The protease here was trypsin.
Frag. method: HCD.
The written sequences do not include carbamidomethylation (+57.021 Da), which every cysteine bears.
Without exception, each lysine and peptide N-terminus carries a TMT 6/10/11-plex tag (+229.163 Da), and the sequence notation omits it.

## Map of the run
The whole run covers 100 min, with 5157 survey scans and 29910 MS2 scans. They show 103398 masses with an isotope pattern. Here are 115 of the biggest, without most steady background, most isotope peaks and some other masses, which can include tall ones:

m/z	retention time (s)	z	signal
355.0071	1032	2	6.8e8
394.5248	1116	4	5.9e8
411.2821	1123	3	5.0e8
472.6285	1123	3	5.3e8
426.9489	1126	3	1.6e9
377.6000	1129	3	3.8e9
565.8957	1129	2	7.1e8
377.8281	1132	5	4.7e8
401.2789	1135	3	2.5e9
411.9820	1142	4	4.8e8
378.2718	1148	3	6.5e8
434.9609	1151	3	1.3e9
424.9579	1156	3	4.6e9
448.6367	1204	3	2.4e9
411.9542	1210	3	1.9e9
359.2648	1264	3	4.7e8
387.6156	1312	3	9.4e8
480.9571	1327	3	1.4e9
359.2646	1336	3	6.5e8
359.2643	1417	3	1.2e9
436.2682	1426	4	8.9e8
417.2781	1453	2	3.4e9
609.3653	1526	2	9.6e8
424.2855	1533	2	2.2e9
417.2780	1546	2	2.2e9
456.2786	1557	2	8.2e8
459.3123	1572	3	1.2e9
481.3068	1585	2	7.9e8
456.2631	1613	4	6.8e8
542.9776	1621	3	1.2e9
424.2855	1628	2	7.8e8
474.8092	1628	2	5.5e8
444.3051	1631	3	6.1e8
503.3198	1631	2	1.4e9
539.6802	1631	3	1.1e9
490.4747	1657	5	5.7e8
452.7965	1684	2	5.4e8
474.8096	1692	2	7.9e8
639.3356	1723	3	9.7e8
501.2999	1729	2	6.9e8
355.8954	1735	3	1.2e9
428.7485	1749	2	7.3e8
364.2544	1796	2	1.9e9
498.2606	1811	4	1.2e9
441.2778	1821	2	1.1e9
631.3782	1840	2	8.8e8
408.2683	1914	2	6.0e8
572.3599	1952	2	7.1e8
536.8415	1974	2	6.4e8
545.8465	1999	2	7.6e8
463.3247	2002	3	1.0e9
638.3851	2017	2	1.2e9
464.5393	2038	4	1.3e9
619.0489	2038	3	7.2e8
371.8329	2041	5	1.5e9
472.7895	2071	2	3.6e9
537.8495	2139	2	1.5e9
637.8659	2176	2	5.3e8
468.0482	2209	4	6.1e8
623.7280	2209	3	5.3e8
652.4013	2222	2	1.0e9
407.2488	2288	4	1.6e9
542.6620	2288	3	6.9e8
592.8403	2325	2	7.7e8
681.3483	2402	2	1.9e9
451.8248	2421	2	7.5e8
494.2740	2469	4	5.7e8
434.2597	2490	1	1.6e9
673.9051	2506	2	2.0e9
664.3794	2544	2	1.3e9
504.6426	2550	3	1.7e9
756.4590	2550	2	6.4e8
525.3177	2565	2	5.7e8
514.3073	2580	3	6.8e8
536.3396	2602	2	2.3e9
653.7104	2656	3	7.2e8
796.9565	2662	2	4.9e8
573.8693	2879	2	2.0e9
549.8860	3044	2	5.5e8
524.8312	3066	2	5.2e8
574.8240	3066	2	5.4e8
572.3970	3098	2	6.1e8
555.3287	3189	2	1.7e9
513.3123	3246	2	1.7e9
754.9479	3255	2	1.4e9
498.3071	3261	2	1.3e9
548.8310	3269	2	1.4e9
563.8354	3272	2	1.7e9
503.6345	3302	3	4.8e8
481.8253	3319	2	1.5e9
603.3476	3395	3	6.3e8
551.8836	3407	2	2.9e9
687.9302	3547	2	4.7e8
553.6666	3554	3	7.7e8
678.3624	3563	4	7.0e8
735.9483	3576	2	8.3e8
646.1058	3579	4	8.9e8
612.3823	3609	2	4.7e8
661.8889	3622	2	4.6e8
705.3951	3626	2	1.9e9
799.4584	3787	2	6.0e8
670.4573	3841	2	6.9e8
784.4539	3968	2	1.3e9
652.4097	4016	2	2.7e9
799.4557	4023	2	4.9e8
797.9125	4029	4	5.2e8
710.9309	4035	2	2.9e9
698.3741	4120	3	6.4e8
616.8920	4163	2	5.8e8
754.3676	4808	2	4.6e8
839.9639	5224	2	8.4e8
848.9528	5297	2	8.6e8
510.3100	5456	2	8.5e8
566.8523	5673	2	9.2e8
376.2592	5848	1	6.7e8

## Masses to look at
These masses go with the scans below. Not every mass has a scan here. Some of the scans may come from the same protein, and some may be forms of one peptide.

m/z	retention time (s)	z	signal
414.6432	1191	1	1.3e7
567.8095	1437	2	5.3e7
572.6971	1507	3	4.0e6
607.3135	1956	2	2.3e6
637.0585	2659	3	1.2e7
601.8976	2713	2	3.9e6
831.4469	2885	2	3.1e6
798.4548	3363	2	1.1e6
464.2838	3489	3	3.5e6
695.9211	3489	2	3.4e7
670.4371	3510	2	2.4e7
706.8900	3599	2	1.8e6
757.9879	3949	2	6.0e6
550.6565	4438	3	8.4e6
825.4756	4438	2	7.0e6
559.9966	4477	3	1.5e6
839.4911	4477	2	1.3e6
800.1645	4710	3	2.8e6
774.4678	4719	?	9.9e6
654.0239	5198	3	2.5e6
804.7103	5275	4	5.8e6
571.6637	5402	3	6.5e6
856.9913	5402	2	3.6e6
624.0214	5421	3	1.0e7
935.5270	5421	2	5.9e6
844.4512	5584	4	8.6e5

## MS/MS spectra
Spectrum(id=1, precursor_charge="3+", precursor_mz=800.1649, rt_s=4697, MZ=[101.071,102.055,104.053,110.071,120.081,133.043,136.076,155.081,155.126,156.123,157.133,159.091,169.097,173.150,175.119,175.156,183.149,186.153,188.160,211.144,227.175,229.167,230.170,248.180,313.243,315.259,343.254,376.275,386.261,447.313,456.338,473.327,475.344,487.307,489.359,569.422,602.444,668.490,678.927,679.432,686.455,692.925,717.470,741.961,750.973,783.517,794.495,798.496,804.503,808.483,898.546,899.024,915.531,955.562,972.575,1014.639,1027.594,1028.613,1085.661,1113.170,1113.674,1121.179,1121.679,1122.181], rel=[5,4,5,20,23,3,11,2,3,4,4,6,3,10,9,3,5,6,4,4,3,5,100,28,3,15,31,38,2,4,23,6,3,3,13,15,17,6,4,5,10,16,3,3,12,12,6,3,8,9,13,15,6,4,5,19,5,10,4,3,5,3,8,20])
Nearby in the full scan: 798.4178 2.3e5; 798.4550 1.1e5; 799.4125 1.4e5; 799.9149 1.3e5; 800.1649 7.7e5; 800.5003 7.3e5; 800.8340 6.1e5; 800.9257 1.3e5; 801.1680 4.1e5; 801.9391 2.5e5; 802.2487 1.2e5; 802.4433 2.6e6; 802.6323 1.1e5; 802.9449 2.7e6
Assigned peaks: 376.28 (y1 +K), 489.36 (y2 +I), 602.44 (y3 +I), 717.47 (y4 +D), 804.50 (y5 +S), 1014.64 (y7 +PI), 686.46 (y8++ +K), 750.97 (y9++ +E), 808.48 (y10++ +D), 915.53 (y12++ +VD), 1028.61 (y14++ +LI), 343.25 (b1 +I), 456.34 (b2 +L), 569.42 (b3 +I), 668.49 (b4 +V), 783.52 (b5 +D), 898.55 (b6 +D), 1027.59 (b7 +E), 692.93 (b8++ +K), 899.02 (b12++), 955.56 (b13++ +I), 741.96 (y9-H2O++), 315.26 (a1), 794.50 (precursor-NH3+++), 183.15 (int(PI-CO)), 211.14 (int(PI)), 227.18 (int(LI)), 487.31 (int(EK)), 102.06 (immonium E), 230.17 (tag ion)
Candidates:
  ILIVDDEKPISDIIK | very high, 99%

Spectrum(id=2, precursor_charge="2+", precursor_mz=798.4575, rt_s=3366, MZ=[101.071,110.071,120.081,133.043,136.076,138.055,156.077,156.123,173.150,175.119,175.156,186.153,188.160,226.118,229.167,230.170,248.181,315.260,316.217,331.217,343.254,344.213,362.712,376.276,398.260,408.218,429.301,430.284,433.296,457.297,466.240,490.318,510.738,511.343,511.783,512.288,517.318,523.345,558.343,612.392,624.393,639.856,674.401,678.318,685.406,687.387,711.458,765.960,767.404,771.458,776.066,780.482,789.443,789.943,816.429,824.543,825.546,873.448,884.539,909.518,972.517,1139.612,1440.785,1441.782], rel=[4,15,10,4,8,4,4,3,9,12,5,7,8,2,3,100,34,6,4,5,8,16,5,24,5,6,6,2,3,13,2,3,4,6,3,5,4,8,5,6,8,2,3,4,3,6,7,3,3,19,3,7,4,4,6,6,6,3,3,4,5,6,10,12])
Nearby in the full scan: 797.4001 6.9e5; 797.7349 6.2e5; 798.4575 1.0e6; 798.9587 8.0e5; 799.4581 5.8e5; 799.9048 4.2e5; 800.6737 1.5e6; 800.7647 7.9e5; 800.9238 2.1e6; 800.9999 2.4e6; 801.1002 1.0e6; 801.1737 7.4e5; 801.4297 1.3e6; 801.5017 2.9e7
Assigned peaks: 376.28 (y1 +K), 523.35 (y2 +F), 624.39 (y3 +T), 780.48 (y5 +GV), 909.52 (y6 +E), 1139.61 (y8 +TE), 344.21 (b1 +N), 457.30 (b2 +I), 558.34 (b3 +T), 687.39 (b4 +E), 816.43 (b5 +E), 873.45 (b6 +G), 972.52 (b7 +V), 316.22 (a1), 429.30 (a2), 789.44 (precursor-H2O++), 789.94 (precursor-NH3++), 120.08 (immonium F), 230.17 (tag ion)
Candidates:
  NITEEGVTFK | very high, 99%

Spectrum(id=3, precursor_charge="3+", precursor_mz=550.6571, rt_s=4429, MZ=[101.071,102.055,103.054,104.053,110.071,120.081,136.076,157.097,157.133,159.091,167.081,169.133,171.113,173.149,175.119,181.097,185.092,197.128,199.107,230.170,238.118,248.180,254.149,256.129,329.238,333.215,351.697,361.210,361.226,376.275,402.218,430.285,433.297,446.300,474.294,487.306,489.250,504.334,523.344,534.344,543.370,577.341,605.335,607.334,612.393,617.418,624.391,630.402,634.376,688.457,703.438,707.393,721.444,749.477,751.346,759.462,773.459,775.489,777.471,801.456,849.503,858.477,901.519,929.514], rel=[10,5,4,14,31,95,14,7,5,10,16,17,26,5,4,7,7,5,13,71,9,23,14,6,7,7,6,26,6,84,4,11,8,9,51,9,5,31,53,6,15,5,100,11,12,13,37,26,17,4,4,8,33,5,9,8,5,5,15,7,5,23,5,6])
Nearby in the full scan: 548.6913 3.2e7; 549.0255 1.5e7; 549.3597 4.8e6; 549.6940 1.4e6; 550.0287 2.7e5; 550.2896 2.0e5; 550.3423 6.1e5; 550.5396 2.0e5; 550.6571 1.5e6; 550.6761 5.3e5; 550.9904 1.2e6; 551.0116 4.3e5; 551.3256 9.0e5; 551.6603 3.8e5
Assigned peaks: 376.28 (y1 +K), 523.34 (y2 +F), 624.39 (y3 +T), 721.44 (y4 +P), 361.23 (y4++), 849.50 (y6 +GA), 361.21 (b1 +M), 474.29 (b2 +I), 605.34 (b3 +M), 801.46 (b5 +PV), 858.48 (b6 +G), 929.51 (b7 +A), 703.44 (y4-H2O), 333.22 (a1), 446.30 (a2), 577.34 (a3), 773.46 (a5), 901.52 (a7), 157.10 (int(VG)), 169.13 (int(PV-CO)), 171.11 (int(PT-CO)), 181.10 (int(PT-H2O)), 197.13 (int(PV)), 199.11 (int(PT)), 254.15 (int(PVG)), 104.05 (immonium M), 120.08 (immonium F), 230.17 (tag ion)
Candidates:
  MIMPVGAPTFK | very high, 99%

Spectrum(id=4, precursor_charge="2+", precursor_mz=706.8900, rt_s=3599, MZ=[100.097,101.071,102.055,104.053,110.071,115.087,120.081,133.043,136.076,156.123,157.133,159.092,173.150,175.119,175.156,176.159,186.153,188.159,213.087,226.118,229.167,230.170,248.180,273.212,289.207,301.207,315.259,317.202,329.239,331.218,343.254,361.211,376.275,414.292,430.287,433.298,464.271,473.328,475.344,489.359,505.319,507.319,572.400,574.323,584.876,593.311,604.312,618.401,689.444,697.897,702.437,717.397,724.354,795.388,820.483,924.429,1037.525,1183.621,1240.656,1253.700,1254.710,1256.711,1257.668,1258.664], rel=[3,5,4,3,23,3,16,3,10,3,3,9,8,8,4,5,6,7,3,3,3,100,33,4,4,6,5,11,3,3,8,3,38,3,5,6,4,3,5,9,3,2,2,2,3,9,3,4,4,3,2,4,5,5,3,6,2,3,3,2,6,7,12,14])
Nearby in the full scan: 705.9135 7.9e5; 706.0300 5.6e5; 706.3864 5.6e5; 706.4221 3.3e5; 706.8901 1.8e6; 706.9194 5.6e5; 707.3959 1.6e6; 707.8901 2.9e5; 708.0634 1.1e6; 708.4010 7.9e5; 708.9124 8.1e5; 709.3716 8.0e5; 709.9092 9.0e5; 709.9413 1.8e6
Assigned peaks: 376.28 (y1 +K), 489.36 (y2 +L), 618.40 (y3 +E), 689.44 (y4 +A), 820.48 (y5 +M), 317.20 (b1 +S), 464.27 (b2 +F), 593.31 (b3 +E), 724.35 (b4 +M), 795.39 (b5 +A), 924.43 (b6 +E), 1037.53 (b7 +L), 289.21 (a1), 697.90 (precursor-H2O++), 102.06 (immonium E), 104.05 (immonium M), 120.08 (immonium F), 230.17 (tag ion)
Candidates:
  SFEMAELK | high, 90%

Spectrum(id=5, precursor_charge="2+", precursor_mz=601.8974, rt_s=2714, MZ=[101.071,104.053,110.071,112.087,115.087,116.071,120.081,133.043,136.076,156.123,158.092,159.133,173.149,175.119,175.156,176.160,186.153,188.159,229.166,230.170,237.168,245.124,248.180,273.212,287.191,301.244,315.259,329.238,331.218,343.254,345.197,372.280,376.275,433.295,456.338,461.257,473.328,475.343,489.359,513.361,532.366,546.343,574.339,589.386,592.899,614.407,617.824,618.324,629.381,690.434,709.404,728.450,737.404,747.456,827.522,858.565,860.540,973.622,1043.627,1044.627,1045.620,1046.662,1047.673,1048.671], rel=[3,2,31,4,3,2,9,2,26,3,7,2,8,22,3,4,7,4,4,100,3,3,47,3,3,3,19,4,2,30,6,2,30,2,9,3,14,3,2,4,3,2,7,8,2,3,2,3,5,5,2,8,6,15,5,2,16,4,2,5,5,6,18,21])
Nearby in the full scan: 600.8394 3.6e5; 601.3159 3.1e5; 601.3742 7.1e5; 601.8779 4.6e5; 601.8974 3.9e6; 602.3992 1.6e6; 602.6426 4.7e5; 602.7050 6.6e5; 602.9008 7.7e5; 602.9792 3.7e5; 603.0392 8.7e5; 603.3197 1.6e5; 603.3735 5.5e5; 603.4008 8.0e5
Assigned peaks: 376.28 (y1 +K), 475.34 (y2 +V), 532.37 (y3 +G), 589.39 (y4 +G), 690.43 (y5 +T), 747.46 (y6 +G), 860.54 (y7 +I), 343.25 (b1 +I), 456.34 (b2 +I), 513.36 (b3 +G), 614.41 (b4 +T), 728.45 (b6 +GG), 827.52 (b7 +V), 315.26 (a1), 230.17 (tag ion)
Candidates:
  IIGTGGVK | very high, 99%

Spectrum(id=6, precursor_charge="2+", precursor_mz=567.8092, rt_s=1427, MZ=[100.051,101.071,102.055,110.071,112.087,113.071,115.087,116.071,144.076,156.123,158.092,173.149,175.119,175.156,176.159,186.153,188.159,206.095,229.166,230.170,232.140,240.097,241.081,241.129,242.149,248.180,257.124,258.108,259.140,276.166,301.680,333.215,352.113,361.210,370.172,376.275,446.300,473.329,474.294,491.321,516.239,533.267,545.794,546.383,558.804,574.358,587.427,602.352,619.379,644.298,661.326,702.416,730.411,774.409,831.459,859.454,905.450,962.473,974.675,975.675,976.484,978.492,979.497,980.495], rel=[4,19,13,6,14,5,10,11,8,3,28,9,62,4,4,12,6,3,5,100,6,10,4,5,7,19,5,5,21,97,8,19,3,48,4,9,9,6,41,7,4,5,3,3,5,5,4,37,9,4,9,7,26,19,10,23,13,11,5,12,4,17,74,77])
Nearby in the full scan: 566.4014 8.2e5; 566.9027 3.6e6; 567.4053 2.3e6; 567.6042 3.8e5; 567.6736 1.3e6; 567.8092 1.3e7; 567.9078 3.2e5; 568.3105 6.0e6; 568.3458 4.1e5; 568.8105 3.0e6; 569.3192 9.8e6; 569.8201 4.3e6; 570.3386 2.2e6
Assigned peaks: 175.12 (y1 +R), 276.17 (y2 +T), 533.27 (y4 +QE), 661.33 (y5 +Q), 774.41 (y6 +I), 361.21 (b1 +M), 474.29 (b2 +I), 602.35 (b3 +Q), 730.41 (b4 +Q), 859.45 (b5 +E), 158.09 (y1-NH3), 259.14 (y2-NH3), 516.24 (y4-NH3), 644.30 (y5-NH3), 333.22 (a1), 446.30 (a2), 574.36 (a3), 702.42 (a4), 831.46 (a5), 558.80 (precursor-H2O++), 240.10 (int(QE-H2O)), 242.15 (int(IQ)), 257.12 (int(QQ)), 258.11 (int(QE)), 101.07 (immonium Q), 102.06 (immonium E), 112.09 (immonium R-NH3), 230.17 (tag ion)
Candidates:
  MIQQETR | very high, 99%

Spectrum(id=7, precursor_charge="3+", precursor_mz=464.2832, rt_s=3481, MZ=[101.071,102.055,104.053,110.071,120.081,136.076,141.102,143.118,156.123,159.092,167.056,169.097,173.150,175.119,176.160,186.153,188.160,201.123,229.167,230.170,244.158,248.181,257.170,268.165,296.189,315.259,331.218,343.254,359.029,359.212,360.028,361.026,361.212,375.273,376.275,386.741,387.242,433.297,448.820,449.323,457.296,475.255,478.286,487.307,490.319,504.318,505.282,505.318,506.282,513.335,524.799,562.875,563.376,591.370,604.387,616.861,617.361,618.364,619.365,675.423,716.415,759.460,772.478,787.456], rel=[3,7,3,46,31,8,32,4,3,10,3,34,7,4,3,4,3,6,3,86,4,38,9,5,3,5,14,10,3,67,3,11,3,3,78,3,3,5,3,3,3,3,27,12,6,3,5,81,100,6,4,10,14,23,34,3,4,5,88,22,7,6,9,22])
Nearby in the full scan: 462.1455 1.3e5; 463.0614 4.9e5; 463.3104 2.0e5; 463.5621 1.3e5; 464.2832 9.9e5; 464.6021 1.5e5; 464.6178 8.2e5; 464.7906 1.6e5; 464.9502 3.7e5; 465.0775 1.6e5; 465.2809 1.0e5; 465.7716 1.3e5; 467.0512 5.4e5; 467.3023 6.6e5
Assigned peaks: 376.28 (y1 +K), 505.32 (y2 +E), 604.39 (y3 +V), 675.42 (y4 +A), 772.48 (y5 +P), 386.74 (y5++), 359.21 (b1 +E), 506.28 (b2 +F), 619.37 (b3 +I), 716.42 (b4 +P), 787.46 (b5 +A), 487.31 (y2-H2O), 244.16 (y2-H2O++), 331.22 (a1), 478.29 (a2), 591.37 (a3), 759.46 (a5), 141.10 (int(PA-CO)), 169.10 (int(PA)), 268.17 (int(PAV)), 102.06 (immonium E), 120.08 (immonium F), 230.17 (tag ion)
Candidates:
  EFIPAVEK | very high, 99%

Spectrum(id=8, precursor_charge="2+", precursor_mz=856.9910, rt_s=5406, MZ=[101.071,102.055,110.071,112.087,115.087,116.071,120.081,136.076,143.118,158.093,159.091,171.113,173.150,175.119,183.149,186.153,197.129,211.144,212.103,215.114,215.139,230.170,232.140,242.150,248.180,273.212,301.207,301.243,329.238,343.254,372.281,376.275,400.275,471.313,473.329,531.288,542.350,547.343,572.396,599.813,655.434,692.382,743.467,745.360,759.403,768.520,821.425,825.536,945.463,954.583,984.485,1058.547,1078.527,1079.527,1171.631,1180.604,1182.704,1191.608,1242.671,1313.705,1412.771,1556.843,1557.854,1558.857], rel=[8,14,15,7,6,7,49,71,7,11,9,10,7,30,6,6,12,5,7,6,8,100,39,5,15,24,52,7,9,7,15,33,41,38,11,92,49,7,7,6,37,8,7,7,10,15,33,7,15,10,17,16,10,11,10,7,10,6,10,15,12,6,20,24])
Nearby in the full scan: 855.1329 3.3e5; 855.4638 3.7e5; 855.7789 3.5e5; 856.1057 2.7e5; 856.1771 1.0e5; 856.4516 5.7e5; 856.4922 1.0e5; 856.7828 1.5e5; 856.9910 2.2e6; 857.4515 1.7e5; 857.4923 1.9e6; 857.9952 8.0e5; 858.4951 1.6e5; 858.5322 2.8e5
Assigned peaks: 175.12 (y1 +R), 232.14 (y2 +G), 531.29 (y5 +GLE), 759.40 (y7 +LD), 945.46 (y9 +GE), 1058.55 (y10 +L), 1171.63 (y11 +I), 1242.67 (y12 +A), 1313.71 (y13 +A), 1412.77 (y14 +V), 301.21 (b1 +A), 400.28 (b2 +V), 471.31 (b3 +A), 542.35 (b4 +A), 655.43 (b5 +I), 768.52 (b6 +L), 825.54 (b7 +G), 954.58 (b8 +E), 158.09 (y1-NH3), 215.11 (y2-NH3), 273.21 (a1), 372.28 (a2), 143.12 (int(VA-CO)), 171.11 (int(VA)), 242.15 (int(VAA)), 102.06 (immonium E), 112.09 (immonium R-NH3), 230.17 (tag ion)
Candidates:
  AVAAILGELDGLEGR | very high, 99%

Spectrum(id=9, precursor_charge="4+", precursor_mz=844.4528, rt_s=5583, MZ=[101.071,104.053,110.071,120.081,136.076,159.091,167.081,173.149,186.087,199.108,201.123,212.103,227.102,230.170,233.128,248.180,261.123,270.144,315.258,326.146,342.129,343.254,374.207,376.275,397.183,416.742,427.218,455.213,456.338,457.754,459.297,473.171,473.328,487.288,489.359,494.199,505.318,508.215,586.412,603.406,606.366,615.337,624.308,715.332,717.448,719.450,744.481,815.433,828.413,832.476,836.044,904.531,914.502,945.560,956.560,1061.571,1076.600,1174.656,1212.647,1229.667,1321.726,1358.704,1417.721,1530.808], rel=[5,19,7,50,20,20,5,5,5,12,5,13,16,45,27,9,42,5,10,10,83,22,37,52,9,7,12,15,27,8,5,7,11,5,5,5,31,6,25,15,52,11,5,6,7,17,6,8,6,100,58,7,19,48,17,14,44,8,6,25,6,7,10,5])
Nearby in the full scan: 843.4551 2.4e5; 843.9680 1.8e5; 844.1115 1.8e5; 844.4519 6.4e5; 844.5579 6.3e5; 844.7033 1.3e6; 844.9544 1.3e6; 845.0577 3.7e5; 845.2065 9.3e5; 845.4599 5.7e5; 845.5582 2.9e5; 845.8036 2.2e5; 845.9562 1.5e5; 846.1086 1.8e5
Assigned peaks: 376.28 (y1 +K), 505.32 (y2 +E), 606.37 (y3 +T), 719.45 (y4 +L), 904.53 (y6 +AN), 1229.67 (y9 +PNN), 615.34 (y9++), 1358.70 (y10 +E), 343.25 (b1 +I), 456.34 (b2 +L), 603.41 (b3 +F), 717.45 (b4 +N), 832.48 (b5 +D), 945.56 (b6 +I), 1076.60 (b7 +M), 1417.72 (b10 +PED), 1530.81 (b11 +L), 1212.65 (y9-NH3), 315.26 (a1), 186.09 (int(NA)), 199.11 (int(PE-CO)), 212.10 (int(PN)), 227.10 (int(PE)), 233.13 (int(PY-CO)), 261.12 (int(PY)), 326.15 (int(PNN)), 342.13 (int(PED)), 374.21 (int(LPY)), 397.18 (int(PNNA)), 455.21 (int(PEDL)), 473.17 (int(MPED)), 487.29 (int(LPYL)), 624.31 (int(PNNANL)), 715.33 (int(PEDLPY)), 104.05 (immonium M), 120.08 (immonium F), 136.08 (immonium Y), 230.17 (tag ion)
Candidates:
  ILFNDIMPEDLPYLIEPNNANLTEK | very high, 99%

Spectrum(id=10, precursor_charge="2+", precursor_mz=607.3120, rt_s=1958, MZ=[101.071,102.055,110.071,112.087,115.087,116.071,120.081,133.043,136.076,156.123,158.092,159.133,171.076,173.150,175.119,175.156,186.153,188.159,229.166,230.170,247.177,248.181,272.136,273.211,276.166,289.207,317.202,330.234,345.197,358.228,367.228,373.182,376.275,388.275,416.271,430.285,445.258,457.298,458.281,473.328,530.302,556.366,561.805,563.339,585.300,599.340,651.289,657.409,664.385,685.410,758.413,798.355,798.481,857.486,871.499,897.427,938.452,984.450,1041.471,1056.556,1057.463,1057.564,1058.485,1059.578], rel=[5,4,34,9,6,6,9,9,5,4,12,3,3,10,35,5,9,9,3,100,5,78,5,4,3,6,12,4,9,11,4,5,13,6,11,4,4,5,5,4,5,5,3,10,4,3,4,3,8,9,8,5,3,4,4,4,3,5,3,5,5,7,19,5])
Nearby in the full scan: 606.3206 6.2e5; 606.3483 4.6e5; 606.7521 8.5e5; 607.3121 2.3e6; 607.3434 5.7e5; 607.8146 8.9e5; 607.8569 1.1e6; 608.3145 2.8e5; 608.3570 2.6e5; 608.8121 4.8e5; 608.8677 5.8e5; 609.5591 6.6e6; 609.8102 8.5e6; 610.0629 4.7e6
Assigned peaks: 175.12 (y1 +R), 276.17 (y2 +T), 651.29 (y5 +TCN), 798.36 (y6 +F), 897.43 (y7 +V), 317.20 (b1 +S), 416.27 (b2 +V), 563.34 (b3 +F), 664.39 (b4 +T), 938.45 (b6 +CN), 158.09 (y1-NH3), 373.18 (y3-NH3), 289.21 (a1), 388.28 (a2), 112.09 (immonium R-NH3), 120.08 (immonium F), 133.04 (immonium C(cam)), 230.17 (tag ion)
Candidates:
  SVFTCNTR | very high, 99%

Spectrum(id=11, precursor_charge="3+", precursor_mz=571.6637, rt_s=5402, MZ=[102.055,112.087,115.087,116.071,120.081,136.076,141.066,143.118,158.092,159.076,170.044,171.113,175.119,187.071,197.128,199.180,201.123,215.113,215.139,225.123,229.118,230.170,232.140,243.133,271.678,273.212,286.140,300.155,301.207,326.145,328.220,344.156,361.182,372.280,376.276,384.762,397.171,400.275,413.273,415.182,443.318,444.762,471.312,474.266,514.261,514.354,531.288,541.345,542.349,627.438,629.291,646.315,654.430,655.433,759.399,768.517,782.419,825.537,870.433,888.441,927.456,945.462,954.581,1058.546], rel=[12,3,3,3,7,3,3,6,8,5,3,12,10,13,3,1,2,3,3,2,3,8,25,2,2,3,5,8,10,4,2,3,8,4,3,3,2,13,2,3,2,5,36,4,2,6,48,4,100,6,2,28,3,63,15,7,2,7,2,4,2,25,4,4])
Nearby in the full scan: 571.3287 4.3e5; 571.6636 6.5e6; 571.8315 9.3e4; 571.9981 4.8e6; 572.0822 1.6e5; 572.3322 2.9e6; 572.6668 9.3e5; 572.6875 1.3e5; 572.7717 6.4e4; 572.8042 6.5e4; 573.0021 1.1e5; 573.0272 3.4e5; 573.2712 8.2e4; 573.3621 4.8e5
Same neutral mass as scan 8, in a different charge state and at about the same time. The peaks in common include scan 8's b7, b8, y1, y2, y5, y7, y9 and y10.
Assigned peaks: 175.12 (y1 +R), 232.14 (y2 +G), 361.18 (y3 +E), 474.27 (y4 +L), 531.29 (y5 +G), 646.32 (y6 +D), 759.40 (y7 +L), 888.44 (y8 +E), 945.46 (y9 +G), 1058.55 (y10 +L), 301.21 (b1 +A), 400.28 (b2 +V), 471.31 (b3 +A), 542.35 (b4 +A), 655.43 (b5 +I), 768.52 (b6 +L), 825.54 (b7 +G), 954.58 (b8 +E), 158.09 (y1-NH3), 215.11 (y2-NH3), 344.16 (y3-NH3), 514.26 (y5-NH3), 629.29 (y6-NH3), 870.43 (y8-H2O), 927.46 (y9-H2O), 273.21 (a1), 372.28 (a2), 443.32 (a3), 514.35 (a4), 627.44 (a5), 143.12 (int(VA-CO)), 159.08 (int(GE-CO)), 171.11 (int(VA)), 187.07 (int(GE)), 201.12 (int(LD-CO)), 215.14 (int(EL-CO)), 225.12 (int(EL-H2O)), 229.12 (int(LD)), 243.13 (int(EL)), 286.14 (int(LDG)), 300.16 (int(LGE)), 415.18 (int(GELD)), 102.06 (immonium E), 112.09 (immonium R-NH3), 230.17 (tag ion)
Candidates:
  AVAAILGELDGLEGR | very high, 99%

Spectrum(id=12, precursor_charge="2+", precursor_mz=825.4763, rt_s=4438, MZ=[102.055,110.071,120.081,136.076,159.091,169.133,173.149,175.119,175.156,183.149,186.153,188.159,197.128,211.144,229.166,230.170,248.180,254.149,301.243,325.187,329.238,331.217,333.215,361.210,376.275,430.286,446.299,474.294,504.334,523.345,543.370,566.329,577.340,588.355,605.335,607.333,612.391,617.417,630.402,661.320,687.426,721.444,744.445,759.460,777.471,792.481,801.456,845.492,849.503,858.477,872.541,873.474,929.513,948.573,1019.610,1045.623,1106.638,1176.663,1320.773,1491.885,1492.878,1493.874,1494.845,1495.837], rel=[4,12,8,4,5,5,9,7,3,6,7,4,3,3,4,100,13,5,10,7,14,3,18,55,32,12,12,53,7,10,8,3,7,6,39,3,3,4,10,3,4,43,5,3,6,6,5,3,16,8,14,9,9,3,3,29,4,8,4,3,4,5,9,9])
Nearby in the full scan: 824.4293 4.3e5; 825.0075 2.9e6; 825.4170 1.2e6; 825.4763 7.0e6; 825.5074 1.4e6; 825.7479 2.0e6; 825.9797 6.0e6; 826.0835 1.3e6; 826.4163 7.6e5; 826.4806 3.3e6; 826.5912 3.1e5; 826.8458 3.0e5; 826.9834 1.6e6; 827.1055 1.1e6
Same neutral mass as scan 3, at another charge and at about the same time. The peaks in common include that scan's b3, b5, b6, b7, y1, y2, y4 and y6.
Assigned peaks: 376.28 (y1 +K), 523.35 (y2 +F), 721.44 (y4 +PT), 792.48 (y5 +A), 849.50 (y6 +G), 948.57 (y7 +V), 1045.62 (y8 +P), 1176.66 (y9 +M), 361.21 (b1 +M), 474.29 (b2 +I), 605.34 (b3 +M), 801.46 (b5 +PV), 858.48 (b6 +G), 929.51 (b7 +A), 333.22 (a1), 446.30 (a2), 577.34 (a3), 169.13 (int(PV-CO)), 197.13 (int(PV)), 254.15 (int(PVG)), 325.19 (int(PVGA)), 120.08 (immonium F), 230.17 (tag ion)
Candidates:
  MIMPVGAPTFK | very high, 99%

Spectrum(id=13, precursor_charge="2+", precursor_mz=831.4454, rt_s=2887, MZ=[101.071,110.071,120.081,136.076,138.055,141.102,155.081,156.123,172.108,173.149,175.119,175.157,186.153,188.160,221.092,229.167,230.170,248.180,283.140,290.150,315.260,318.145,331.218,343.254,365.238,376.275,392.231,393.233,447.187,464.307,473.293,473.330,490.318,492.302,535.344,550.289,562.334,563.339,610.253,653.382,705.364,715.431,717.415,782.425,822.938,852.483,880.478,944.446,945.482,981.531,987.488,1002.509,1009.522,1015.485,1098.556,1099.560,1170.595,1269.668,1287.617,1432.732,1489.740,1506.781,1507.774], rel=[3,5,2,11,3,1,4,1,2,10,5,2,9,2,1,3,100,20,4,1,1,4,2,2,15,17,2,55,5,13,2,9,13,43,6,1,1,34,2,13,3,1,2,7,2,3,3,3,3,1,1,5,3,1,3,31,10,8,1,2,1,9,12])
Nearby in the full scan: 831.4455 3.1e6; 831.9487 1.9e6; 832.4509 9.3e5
Assigned peaks: 376.28 (y1 +K), 490.32 (y2 +N), 653.38 (y3 +Y), 782.43 (y4 +E), 945.48 (y5 +Y), 1002.51 (y6 +G), 1099.56 (y7 +P), 550.29 (y7++), 1170.60 (y8 +A), 1269.67 (y9 +V), 393.23 (b1 +Y), 492.30 (b2 +V), 563.34 (b3 +A), 717.42 (b5 +PG), 880.48 (b6 +Y), 1009.52 (b7 +E), 473.29 (y2-NH3), 365.24 (a1), 464.31 (a2), 535.34 (a3), 852.48 (a6), 981.53 (a7), 822.94 (precursor-NH3++), 155.08 (int(PG)), 221.09 (int(GY)), 318.15 (int(PGY)), 447.19 (int(PGYE)), 610.25 (int(PGYEY)), 136.08 (immonium Y), 230.17 (tag ion)
Candidates:
  YVAPGYEYNK | very high, 99%

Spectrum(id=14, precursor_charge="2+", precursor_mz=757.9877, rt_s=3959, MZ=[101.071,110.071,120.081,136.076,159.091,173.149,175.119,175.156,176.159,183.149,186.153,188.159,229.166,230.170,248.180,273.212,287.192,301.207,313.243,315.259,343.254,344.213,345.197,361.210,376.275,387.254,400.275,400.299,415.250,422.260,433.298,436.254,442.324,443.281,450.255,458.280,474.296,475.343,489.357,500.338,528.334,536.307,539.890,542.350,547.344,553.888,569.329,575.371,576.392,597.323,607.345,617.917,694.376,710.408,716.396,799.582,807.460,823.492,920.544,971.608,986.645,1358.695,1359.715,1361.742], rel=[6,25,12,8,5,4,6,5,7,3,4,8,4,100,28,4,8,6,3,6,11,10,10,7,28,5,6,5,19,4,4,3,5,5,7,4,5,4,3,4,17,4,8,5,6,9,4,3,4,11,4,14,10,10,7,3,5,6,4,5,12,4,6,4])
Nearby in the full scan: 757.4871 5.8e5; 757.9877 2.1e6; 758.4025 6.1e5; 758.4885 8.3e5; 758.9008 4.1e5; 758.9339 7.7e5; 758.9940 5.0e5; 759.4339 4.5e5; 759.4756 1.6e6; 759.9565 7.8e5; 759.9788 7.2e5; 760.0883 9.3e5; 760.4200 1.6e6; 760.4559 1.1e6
Assigned peaks: 376.28 (y1 +K), 475.34 (y2 +V), 576.39 (y3 +T), 986.65 (y7), 344.21 (b1 +N), 415.25 (b2 +A), 528.33 (b3 +I), 387.25 (a2), 500.34 (a3), 230.17 (tag ion)
Candidates:
  NAIPILSTVK isolated at M+1 | very high, 99%

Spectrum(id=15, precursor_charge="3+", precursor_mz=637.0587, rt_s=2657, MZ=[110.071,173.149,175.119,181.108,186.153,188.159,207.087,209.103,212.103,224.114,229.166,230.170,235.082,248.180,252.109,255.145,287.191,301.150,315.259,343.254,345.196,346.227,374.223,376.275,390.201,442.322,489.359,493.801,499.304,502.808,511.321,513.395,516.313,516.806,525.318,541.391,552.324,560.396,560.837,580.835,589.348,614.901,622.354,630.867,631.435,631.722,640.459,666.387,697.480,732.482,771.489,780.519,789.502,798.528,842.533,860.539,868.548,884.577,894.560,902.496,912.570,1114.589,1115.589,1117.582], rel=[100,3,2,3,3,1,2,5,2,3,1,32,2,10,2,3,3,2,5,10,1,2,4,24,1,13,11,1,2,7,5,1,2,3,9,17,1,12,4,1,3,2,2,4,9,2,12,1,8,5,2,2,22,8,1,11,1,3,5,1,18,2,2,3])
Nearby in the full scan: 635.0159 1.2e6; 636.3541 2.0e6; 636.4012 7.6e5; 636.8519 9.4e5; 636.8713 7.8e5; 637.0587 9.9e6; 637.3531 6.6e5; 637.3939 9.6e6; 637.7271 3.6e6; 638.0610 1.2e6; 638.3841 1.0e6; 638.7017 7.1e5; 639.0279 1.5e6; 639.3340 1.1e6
Assigned peaks: 376.28 (y1 +K), 489.36 (y2 +I), 560.40 (y3 +A), 631.44 (y4 +A), 732.48 (y5 +T), 789.50 (y6 +G), 860.54 (y7 +A), 499.30 (y8++ +H), 343.25 (b1 +I), 442.32 (b2 +V), 541.39 (b3 +V), 640.46 (b4 +V), 697.48 (b5 +G), 798.53 (b6 +T), 912.57 (b7 +N), 525.32 (b8++ +H), 560.84 (b9++ +A), 589.35 (b10++ +G), 771.49 (y6-H2O), 842.53 (y7-H2O), 780.52 (b6-H2O), 894.56 (b7-H2O), 516.31 (b8-H2O++), 516.81 (b8-NH3++), 552.32 (b9-NH3++), 580.84 (b10-NH3++), 630.87 (b11-H2O++), 666.39 (b12-H2O++), 315.26 (a1), 513.40 (a3), 884.58 (a7), 181.11 (int(HA-CO)), 209.10 (int(HA)), 224.11 (int(NH-CO)), 252.11 (int(NH)), 301.15 (int(AGTA)), 110.07 (immonium H), 230.17 (tag ion)
Candidates:
  IVVVGTNHAGTAAIK | very high, 99%

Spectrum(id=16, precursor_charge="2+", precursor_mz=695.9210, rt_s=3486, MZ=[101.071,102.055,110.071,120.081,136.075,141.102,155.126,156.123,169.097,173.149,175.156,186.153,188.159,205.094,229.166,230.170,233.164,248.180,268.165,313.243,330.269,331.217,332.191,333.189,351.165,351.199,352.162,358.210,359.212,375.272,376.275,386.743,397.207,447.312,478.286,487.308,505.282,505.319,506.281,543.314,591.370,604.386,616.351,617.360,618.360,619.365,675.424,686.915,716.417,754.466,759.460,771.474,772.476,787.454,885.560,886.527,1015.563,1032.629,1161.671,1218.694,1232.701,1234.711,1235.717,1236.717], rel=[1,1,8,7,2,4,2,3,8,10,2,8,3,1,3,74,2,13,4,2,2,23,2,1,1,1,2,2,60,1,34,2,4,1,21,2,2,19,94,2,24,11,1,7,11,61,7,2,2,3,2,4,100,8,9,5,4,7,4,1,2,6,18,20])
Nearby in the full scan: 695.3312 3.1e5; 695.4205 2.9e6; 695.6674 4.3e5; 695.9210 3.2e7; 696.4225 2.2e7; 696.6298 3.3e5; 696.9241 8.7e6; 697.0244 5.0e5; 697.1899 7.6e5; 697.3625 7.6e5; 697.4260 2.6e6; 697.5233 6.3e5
Same neutral mass as scan 7, at another charge and at about the same time. The peaks in common include that scan's b4, b5, y1, y2, y3, y4, y5 and y5++.
Assigned peaks: 376.28 (y1 +K), 505.32 (y2 +E), 604.39 (y3 +V), 675.42 (y4 +A), 772.48 (y5 +P), 386.74 (y5++), 885.56 (y6 +I), 1032.63 (y7 +F), 359.21 (b1 +E), 506.28 (b2 +F), 619.37 (b3 +I), 716.42 (b4 +P), 787.45 (b5 +A), 886.53 (b6 +V), 1015.56 (b7 +E), 487.31 (y2-H2O), 754.47 (y5-H2O), 331.22 (a1), 478.29 (a2), 591.37 (a3), 759.46 (a5), 686.92 (precursor-H2O++), 141.10 (int(PA-CO)), 169.10 (int(PA)), 268.17 (int(PAV)), 358.21 (int(FIP)), 397.21 (int(PAVE)), 102.06 (immonium E), 120.08 (immonium F), 230.17 (tag ion)
Candidates:
  EFIPAVEK | very high, 99%

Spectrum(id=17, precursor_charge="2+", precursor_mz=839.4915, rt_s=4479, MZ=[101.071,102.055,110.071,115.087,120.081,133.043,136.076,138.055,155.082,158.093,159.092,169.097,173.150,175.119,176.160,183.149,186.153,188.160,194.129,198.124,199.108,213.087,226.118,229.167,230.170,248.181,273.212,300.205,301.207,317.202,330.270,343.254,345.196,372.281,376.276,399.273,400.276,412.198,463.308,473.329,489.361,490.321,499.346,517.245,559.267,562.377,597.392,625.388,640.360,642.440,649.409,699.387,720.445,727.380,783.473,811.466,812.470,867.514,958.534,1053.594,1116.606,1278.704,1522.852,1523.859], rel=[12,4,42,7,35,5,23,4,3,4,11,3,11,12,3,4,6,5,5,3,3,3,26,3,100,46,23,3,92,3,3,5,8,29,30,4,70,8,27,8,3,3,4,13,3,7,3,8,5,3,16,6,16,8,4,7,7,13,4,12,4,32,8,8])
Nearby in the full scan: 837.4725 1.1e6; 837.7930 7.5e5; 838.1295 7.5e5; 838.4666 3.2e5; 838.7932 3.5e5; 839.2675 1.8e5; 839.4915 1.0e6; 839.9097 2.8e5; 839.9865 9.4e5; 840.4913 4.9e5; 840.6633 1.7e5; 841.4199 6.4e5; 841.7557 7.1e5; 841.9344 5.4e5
Assigned peaks: 376.28 (y1 +K), 463.31 (y2 +S), 562.38 (y3 +V), 649.41 (y4 +S), 720.45 (y5 +A), 867.51 (y6 +F), 1053.59 (y7 +W), 1278.70 (y9 +PQ), 301.21 (b1 +A), 400.28 (b2 +V), 625.39 (b4 +PQ), 811.47 (b5 +W), 958.53 (b6 +F), 1116.61 (b8 +AS), 273.21 (a1), 372.28 (a2), 597.39 (a4), 783.47 (a5), 198.12 (int(PQ-CO)), 226.12 (int(PQ)), 412.20 (int(PQW)), 559.27 (int(PQWF)), 101.07 (immonium Q), 120.08 (immonium F), 159.09 (immonium W), 230.17 (tag ion)
Candidates:
  AVPQWFASVSK | very high, 99%

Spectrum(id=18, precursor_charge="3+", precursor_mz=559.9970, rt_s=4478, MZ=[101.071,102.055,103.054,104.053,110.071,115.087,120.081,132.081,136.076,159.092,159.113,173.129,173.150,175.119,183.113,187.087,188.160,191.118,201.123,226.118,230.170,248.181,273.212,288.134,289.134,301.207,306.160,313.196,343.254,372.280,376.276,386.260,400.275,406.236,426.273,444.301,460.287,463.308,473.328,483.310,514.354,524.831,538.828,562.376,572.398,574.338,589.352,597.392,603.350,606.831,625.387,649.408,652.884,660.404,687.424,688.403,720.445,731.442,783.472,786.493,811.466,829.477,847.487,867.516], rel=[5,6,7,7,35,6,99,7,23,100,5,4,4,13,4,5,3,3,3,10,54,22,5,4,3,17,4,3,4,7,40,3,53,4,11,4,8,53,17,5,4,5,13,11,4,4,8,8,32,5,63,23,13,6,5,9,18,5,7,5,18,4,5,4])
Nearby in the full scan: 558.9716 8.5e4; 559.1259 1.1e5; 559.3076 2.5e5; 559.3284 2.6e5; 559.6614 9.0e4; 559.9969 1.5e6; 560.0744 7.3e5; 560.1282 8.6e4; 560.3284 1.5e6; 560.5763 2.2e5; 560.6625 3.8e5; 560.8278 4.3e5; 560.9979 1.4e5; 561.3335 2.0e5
Same neutral mass as scan 17, at another charge and at about the same time. The peaks in common include scan 17's b4, b5, y1, y2, y3, y4, y5 and y6.
Assigned peaks: 376.28 (y1 +K), 463.31 (y2 +S), 562.38 (y3 +V), 649.41 (y4 +S), 720.45 (y5 +A), 867.52 (y6 +F), 301.21 (b1 +A), 400.28 (b2 +V), 625.39 (b4 +PQ), 811.47 (b5 +W), 273.21 (a1), 372.28 (a2), 597.39 (a4), 783.47 (a5), 226.12 (int(PQ)), 101.07 (immonium Q), 120.08 (immonium F), 159.09 (immonium W), 230.17 (tag ion)
Candidates:
  AVPQWFASVSK | very high, 99%

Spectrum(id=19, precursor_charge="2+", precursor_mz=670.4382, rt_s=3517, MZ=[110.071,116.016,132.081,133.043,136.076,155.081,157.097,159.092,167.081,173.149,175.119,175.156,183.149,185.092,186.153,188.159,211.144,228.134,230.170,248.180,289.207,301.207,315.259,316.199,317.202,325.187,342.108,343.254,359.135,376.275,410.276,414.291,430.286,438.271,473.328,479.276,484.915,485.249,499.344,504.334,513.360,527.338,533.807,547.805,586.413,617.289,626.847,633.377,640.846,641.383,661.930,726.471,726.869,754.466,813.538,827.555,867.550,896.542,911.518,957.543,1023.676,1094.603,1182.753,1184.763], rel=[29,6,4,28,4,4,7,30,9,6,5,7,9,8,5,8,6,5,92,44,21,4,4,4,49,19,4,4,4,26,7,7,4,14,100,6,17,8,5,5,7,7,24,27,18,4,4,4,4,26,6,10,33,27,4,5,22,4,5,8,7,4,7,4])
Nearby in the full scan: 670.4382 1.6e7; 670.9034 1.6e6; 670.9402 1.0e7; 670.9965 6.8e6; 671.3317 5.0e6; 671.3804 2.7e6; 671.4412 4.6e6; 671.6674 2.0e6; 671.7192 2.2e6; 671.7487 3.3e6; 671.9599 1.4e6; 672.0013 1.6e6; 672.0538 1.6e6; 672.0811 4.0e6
Assigned peaks: 376.28 (y1 +K), 473.33 (y2 +P), 586.41 (y3 +I), 813.54 (y5 +NL), 343.25 (b1 +I), 527.34 (b3 +PS), 641.38 (b4 +N), 754.47 (b5 +L), 867.55 (b6 +I), 315.26 (a1), 499.34 (a3), 726.47 (a5), 661.93 (precursor-NH3++), 438.27 (int(NLIP)), 230.17 (tag ion)
Candidates:
  IPSNLIPK | moderate, 80%

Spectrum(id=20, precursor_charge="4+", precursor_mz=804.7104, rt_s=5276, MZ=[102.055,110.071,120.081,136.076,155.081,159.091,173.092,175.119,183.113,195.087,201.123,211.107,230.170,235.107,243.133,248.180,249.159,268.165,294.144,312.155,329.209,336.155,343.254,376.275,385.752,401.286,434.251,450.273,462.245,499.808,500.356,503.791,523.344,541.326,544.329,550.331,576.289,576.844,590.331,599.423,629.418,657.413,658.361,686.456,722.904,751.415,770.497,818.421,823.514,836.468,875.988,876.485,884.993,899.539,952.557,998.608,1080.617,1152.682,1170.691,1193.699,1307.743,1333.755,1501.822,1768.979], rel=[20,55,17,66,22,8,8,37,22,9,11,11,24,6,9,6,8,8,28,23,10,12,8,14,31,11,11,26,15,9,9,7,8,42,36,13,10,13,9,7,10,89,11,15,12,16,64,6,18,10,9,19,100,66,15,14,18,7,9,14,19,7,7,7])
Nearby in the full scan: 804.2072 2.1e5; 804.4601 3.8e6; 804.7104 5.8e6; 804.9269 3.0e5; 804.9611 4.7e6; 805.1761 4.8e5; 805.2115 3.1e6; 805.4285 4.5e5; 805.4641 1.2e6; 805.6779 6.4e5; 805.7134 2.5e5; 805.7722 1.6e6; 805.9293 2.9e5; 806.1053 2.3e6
Assigned peaks: 175.12 (y1 +R), 401.29 (y3 +LI), 500.36 (y4 +V), 599.42 (y5 +V), 686.46 (y6 +S), 823.51 (y7 +H), 952.56 (y8 +E), 1080.62 (y9 +Q), 1193.70 (y10 +L), 1307.74 (y11 +N), 722.90 (y12++ +H), 1501.82 (y13 +G), 751.42 (y13++), 836.47 (y15++ +GI), 1768.98 (y16 +P), 884.99 (y16++), 590.33 (y16+++), 343.25 (b1 +L), 544.33 (b3 +SN), 657.41 (b4 +L), 770.50 (b5 +I), 899.54 (b6 +E), 998.61 (b7 +V), 1170.69 (b9 +TA), 1333.76 (b10 +Y), 875.99 (y16-H2O++), 876.49 (y16-NH3++), 1152.68 (b9-H2O), 629.42 (a4), 155.08 (int(PG)), 173.09 (int(TA)), 183.11 (int(VT-H2O)), 195.09 (int(GH)), 201.12 (int(VT)), 235.11 (int(AY)), 243.13 (int(IE)), 268.17 (int(IPG)), 336.16 (int(TAY)), 462.25 (int(PGIGH)), 576.29 (int(PGIGHN)), 102.06 (immonium E), 110.07 (immonium H), 136.08 (immonium Y), 230.17 (tag ion)
Candidates:
  LSNLIEVTAYIPGIGHNLQEHSVVLIR isolated at M+1 | very high, 99%

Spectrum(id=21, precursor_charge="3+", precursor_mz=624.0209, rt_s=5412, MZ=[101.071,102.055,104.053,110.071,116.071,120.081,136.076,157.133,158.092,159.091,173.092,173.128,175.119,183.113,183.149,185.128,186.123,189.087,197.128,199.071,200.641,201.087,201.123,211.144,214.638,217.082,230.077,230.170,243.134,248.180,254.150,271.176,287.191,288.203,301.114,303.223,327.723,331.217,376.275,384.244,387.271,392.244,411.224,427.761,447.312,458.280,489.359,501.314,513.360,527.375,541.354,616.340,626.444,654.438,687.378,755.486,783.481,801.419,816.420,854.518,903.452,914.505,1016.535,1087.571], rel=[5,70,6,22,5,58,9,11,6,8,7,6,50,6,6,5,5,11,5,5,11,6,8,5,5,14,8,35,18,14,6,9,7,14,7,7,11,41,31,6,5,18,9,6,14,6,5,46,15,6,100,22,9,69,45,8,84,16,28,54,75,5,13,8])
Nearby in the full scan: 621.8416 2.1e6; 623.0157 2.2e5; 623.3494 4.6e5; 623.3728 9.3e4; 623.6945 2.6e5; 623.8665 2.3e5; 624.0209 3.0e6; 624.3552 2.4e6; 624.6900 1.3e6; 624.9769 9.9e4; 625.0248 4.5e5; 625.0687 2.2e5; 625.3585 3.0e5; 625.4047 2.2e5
Assigned peaks: 175.12 (y1 +R), 288.20 (y2 +L), 387.27 (y3 +V), 501.31 (y4 +N), 616.34 (y5 +D), 687.38 (y6 +A), 816.42 (y7 +E), 903.45 (y8 +S), 1016.54 (y9 +L), 1087.57 (y10 +A), 331.22 (b1 +T), 541.35 (b3 +PL), 654.44 (b4 +L), 783.48 (b5 +E), 854.52 (b6 +A), 158.09 (y1-NH3), 271.18 (y2-NH3), 303.22 (a1), 513.36 (a3), 626.44 (a4), 755.49 (a5), 157.13 (int(AL-CO)), 173.09 (int(EA-CO)), 173.13 (int(LS-CO)), 183.11 (int(LS-H2O)), 183.15 (int(PL-CO)), 185.13 (int(AL)), 189.09 (int(SE-CO)), 199.07 (int(SE-H2O)), 201.09 (int(EA)), 201.12 (int(LS)), 211.14 (int(PL)), 217.08 (int(SE)), 230.08 (int(DN)), 243.13 (int(LE)), 301.11 (int(ADN)), 102.06 (immonium E), 230.17 (tag ion)
Candidates:
  TPLLEALSEADNVLR | very high, 99%

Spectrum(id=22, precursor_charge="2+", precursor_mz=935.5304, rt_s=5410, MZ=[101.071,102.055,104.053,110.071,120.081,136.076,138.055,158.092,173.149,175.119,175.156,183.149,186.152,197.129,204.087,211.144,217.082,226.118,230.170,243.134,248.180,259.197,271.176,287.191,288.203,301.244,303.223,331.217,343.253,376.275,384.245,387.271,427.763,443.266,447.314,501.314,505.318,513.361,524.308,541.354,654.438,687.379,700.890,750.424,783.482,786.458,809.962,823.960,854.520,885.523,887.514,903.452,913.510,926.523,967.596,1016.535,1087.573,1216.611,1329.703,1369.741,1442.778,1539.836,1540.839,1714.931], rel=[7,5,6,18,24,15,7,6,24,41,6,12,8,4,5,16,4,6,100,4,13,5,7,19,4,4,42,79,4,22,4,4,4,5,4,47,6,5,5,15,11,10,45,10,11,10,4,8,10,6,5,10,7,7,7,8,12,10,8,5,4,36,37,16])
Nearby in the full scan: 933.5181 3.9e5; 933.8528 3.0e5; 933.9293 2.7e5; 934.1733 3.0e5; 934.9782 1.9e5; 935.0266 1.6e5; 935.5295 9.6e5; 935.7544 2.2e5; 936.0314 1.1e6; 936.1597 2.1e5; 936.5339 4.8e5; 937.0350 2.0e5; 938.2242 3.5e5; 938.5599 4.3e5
The same neutral mass as scan 21, in a different charge state and at about the same time. Recurring here: scan 21's y1, y2, y3, y4, y6, y8, y9 and y10.
Assigned peaks: 175.12 (y1 +R), 288.20 (y2 +L), 387.27 (y3 +V), 501.31 (y4 +N), 687.38 (y6 +AD), 903.45 (y8 +SE), 1016.54 (y9 +L), 1087.57 (y10 +A), 1216.61 (y11 +E), 1329.70 (y12 +L), 1442.78 (y13 +L), 1539.84 (y14 +P), 331.22 (b1 +T), 541.35 (b3 +PL), 654.44 (b4 +L), 783.48 (b5 +E), 854.52 (b6 +A), 967.60 (b7 +L), 1369.74 (b11), 158.09 (y1-NH3), 271.18 (y2-NH3), 303.22 (a1), 513.36 (a3), 926.52 (precursor-H2O++), 183.15 (int(PL-CO)), 211.14 (int(PL)), 217.08 (int(SE)), 243.13 (int(LE)), 524.31 (int(PLLEA)), 102.06 (immonium E), 230.17 (tag ion), 1540.84 (y14 13C)
Candidates:
  TPLLEALSEADNVLR | very high, 99%

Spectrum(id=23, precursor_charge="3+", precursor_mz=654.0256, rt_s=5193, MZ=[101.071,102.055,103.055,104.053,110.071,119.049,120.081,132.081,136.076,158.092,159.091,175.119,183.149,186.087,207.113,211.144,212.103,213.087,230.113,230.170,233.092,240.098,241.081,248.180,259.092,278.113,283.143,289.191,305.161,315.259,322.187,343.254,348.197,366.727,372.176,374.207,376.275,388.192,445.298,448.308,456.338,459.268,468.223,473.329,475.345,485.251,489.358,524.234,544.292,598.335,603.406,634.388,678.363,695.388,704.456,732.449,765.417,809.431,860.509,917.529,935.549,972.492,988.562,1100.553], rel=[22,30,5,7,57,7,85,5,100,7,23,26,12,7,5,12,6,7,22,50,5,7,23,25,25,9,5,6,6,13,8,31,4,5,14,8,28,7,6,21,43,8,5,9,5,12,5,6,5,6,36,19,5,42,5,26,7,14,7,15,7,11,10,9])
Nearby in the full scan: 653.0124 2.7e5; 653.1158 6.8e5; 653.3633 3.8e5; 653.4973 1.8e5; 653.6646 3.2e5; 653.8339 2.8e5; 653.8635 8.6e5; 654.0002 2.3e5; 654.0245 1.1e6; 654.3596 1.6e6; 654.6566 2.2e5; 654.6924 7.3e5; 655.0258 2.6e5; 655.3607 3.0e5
Assigned peaks: 175.12 (y1 +R), 322.19 (y2 +F), 485.25 (y3 +Y), 598.34 (y4 +L), 695.39 (y5 +P), 348.20 (y5++), 809.43 (y6 +N), 972.49 (y7 +Y), 1100.55 (y9 +GA), 343.25 (b1 +I), 456.34 (b2 +L), 603.41 (b3 +F), 732.45 (b4 +E), 860.51 (b5 +Q), 917.53 (b6 +G), 988.56 (b7 +A), 158.09 (y1-NH3), 305.16 (y2-NH3), 468.22 (y3-NH3), 678.36 (y5-NH3), 315.26 (a1), 704.46 (a4), 183.15 (int(PL-CO)), 186.09 (int(QG)), 211.14 (int(PL)), 212.10 (int(NP)), 278.11 (int(YN)), 374.21 (int(PLY)), 101.07 (immonium Q), 102.06 (immonium E), 120.08 (immonium F), 136.08 (immonium Y), 230.17 (tag ion)
Candidates:
  ILFEQGAYNPLYFR | very high, 99%

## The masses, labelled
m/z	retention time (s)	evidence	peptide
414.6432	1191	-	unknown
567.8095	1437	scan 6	MIQQETR
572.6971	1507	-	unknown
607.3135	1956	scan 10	SVFTCNTR
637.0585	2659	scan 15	IVVVGTNHAGTAAIK
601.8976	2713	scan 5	IIGTGGVK
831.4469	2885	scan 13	YVAPGYEYNK
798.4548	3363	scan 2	NITEEGVTFK
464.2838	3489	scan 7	EFIPAVEK
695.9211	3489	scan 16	EFIPAVEK
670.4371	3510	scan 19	IPSNLIPK (uncertain)
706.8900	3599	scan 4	SFEMAELK
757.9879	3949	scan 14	NAIPILSTVK isolated at M+1
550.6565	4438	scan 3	MIMPVGAPTFK
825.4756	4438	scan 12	MIMPVGAPTFK
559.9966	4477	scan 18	AVPQWFASVSK
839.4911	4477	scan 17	AVPQWFASVSK
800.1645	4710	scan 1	ILIVDDEKPISDIIK
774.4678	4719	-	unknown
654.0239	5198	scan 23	ILFEQGAYNPLYFR
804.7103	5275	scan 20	LSNLIEVTAYIPGIGHNLQEHSVVLIR isolated at M+1
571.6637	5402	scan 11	AVAAILGELDGLEGR
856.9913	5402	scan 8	AVAAILGELDGLEGR
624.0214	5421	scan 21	TPLLEALSEADNVLR
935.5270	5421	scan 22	TPLLEALSEADNVLR
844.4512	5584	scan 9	ILFNDIMPEDLPYLIEPNNANLTEK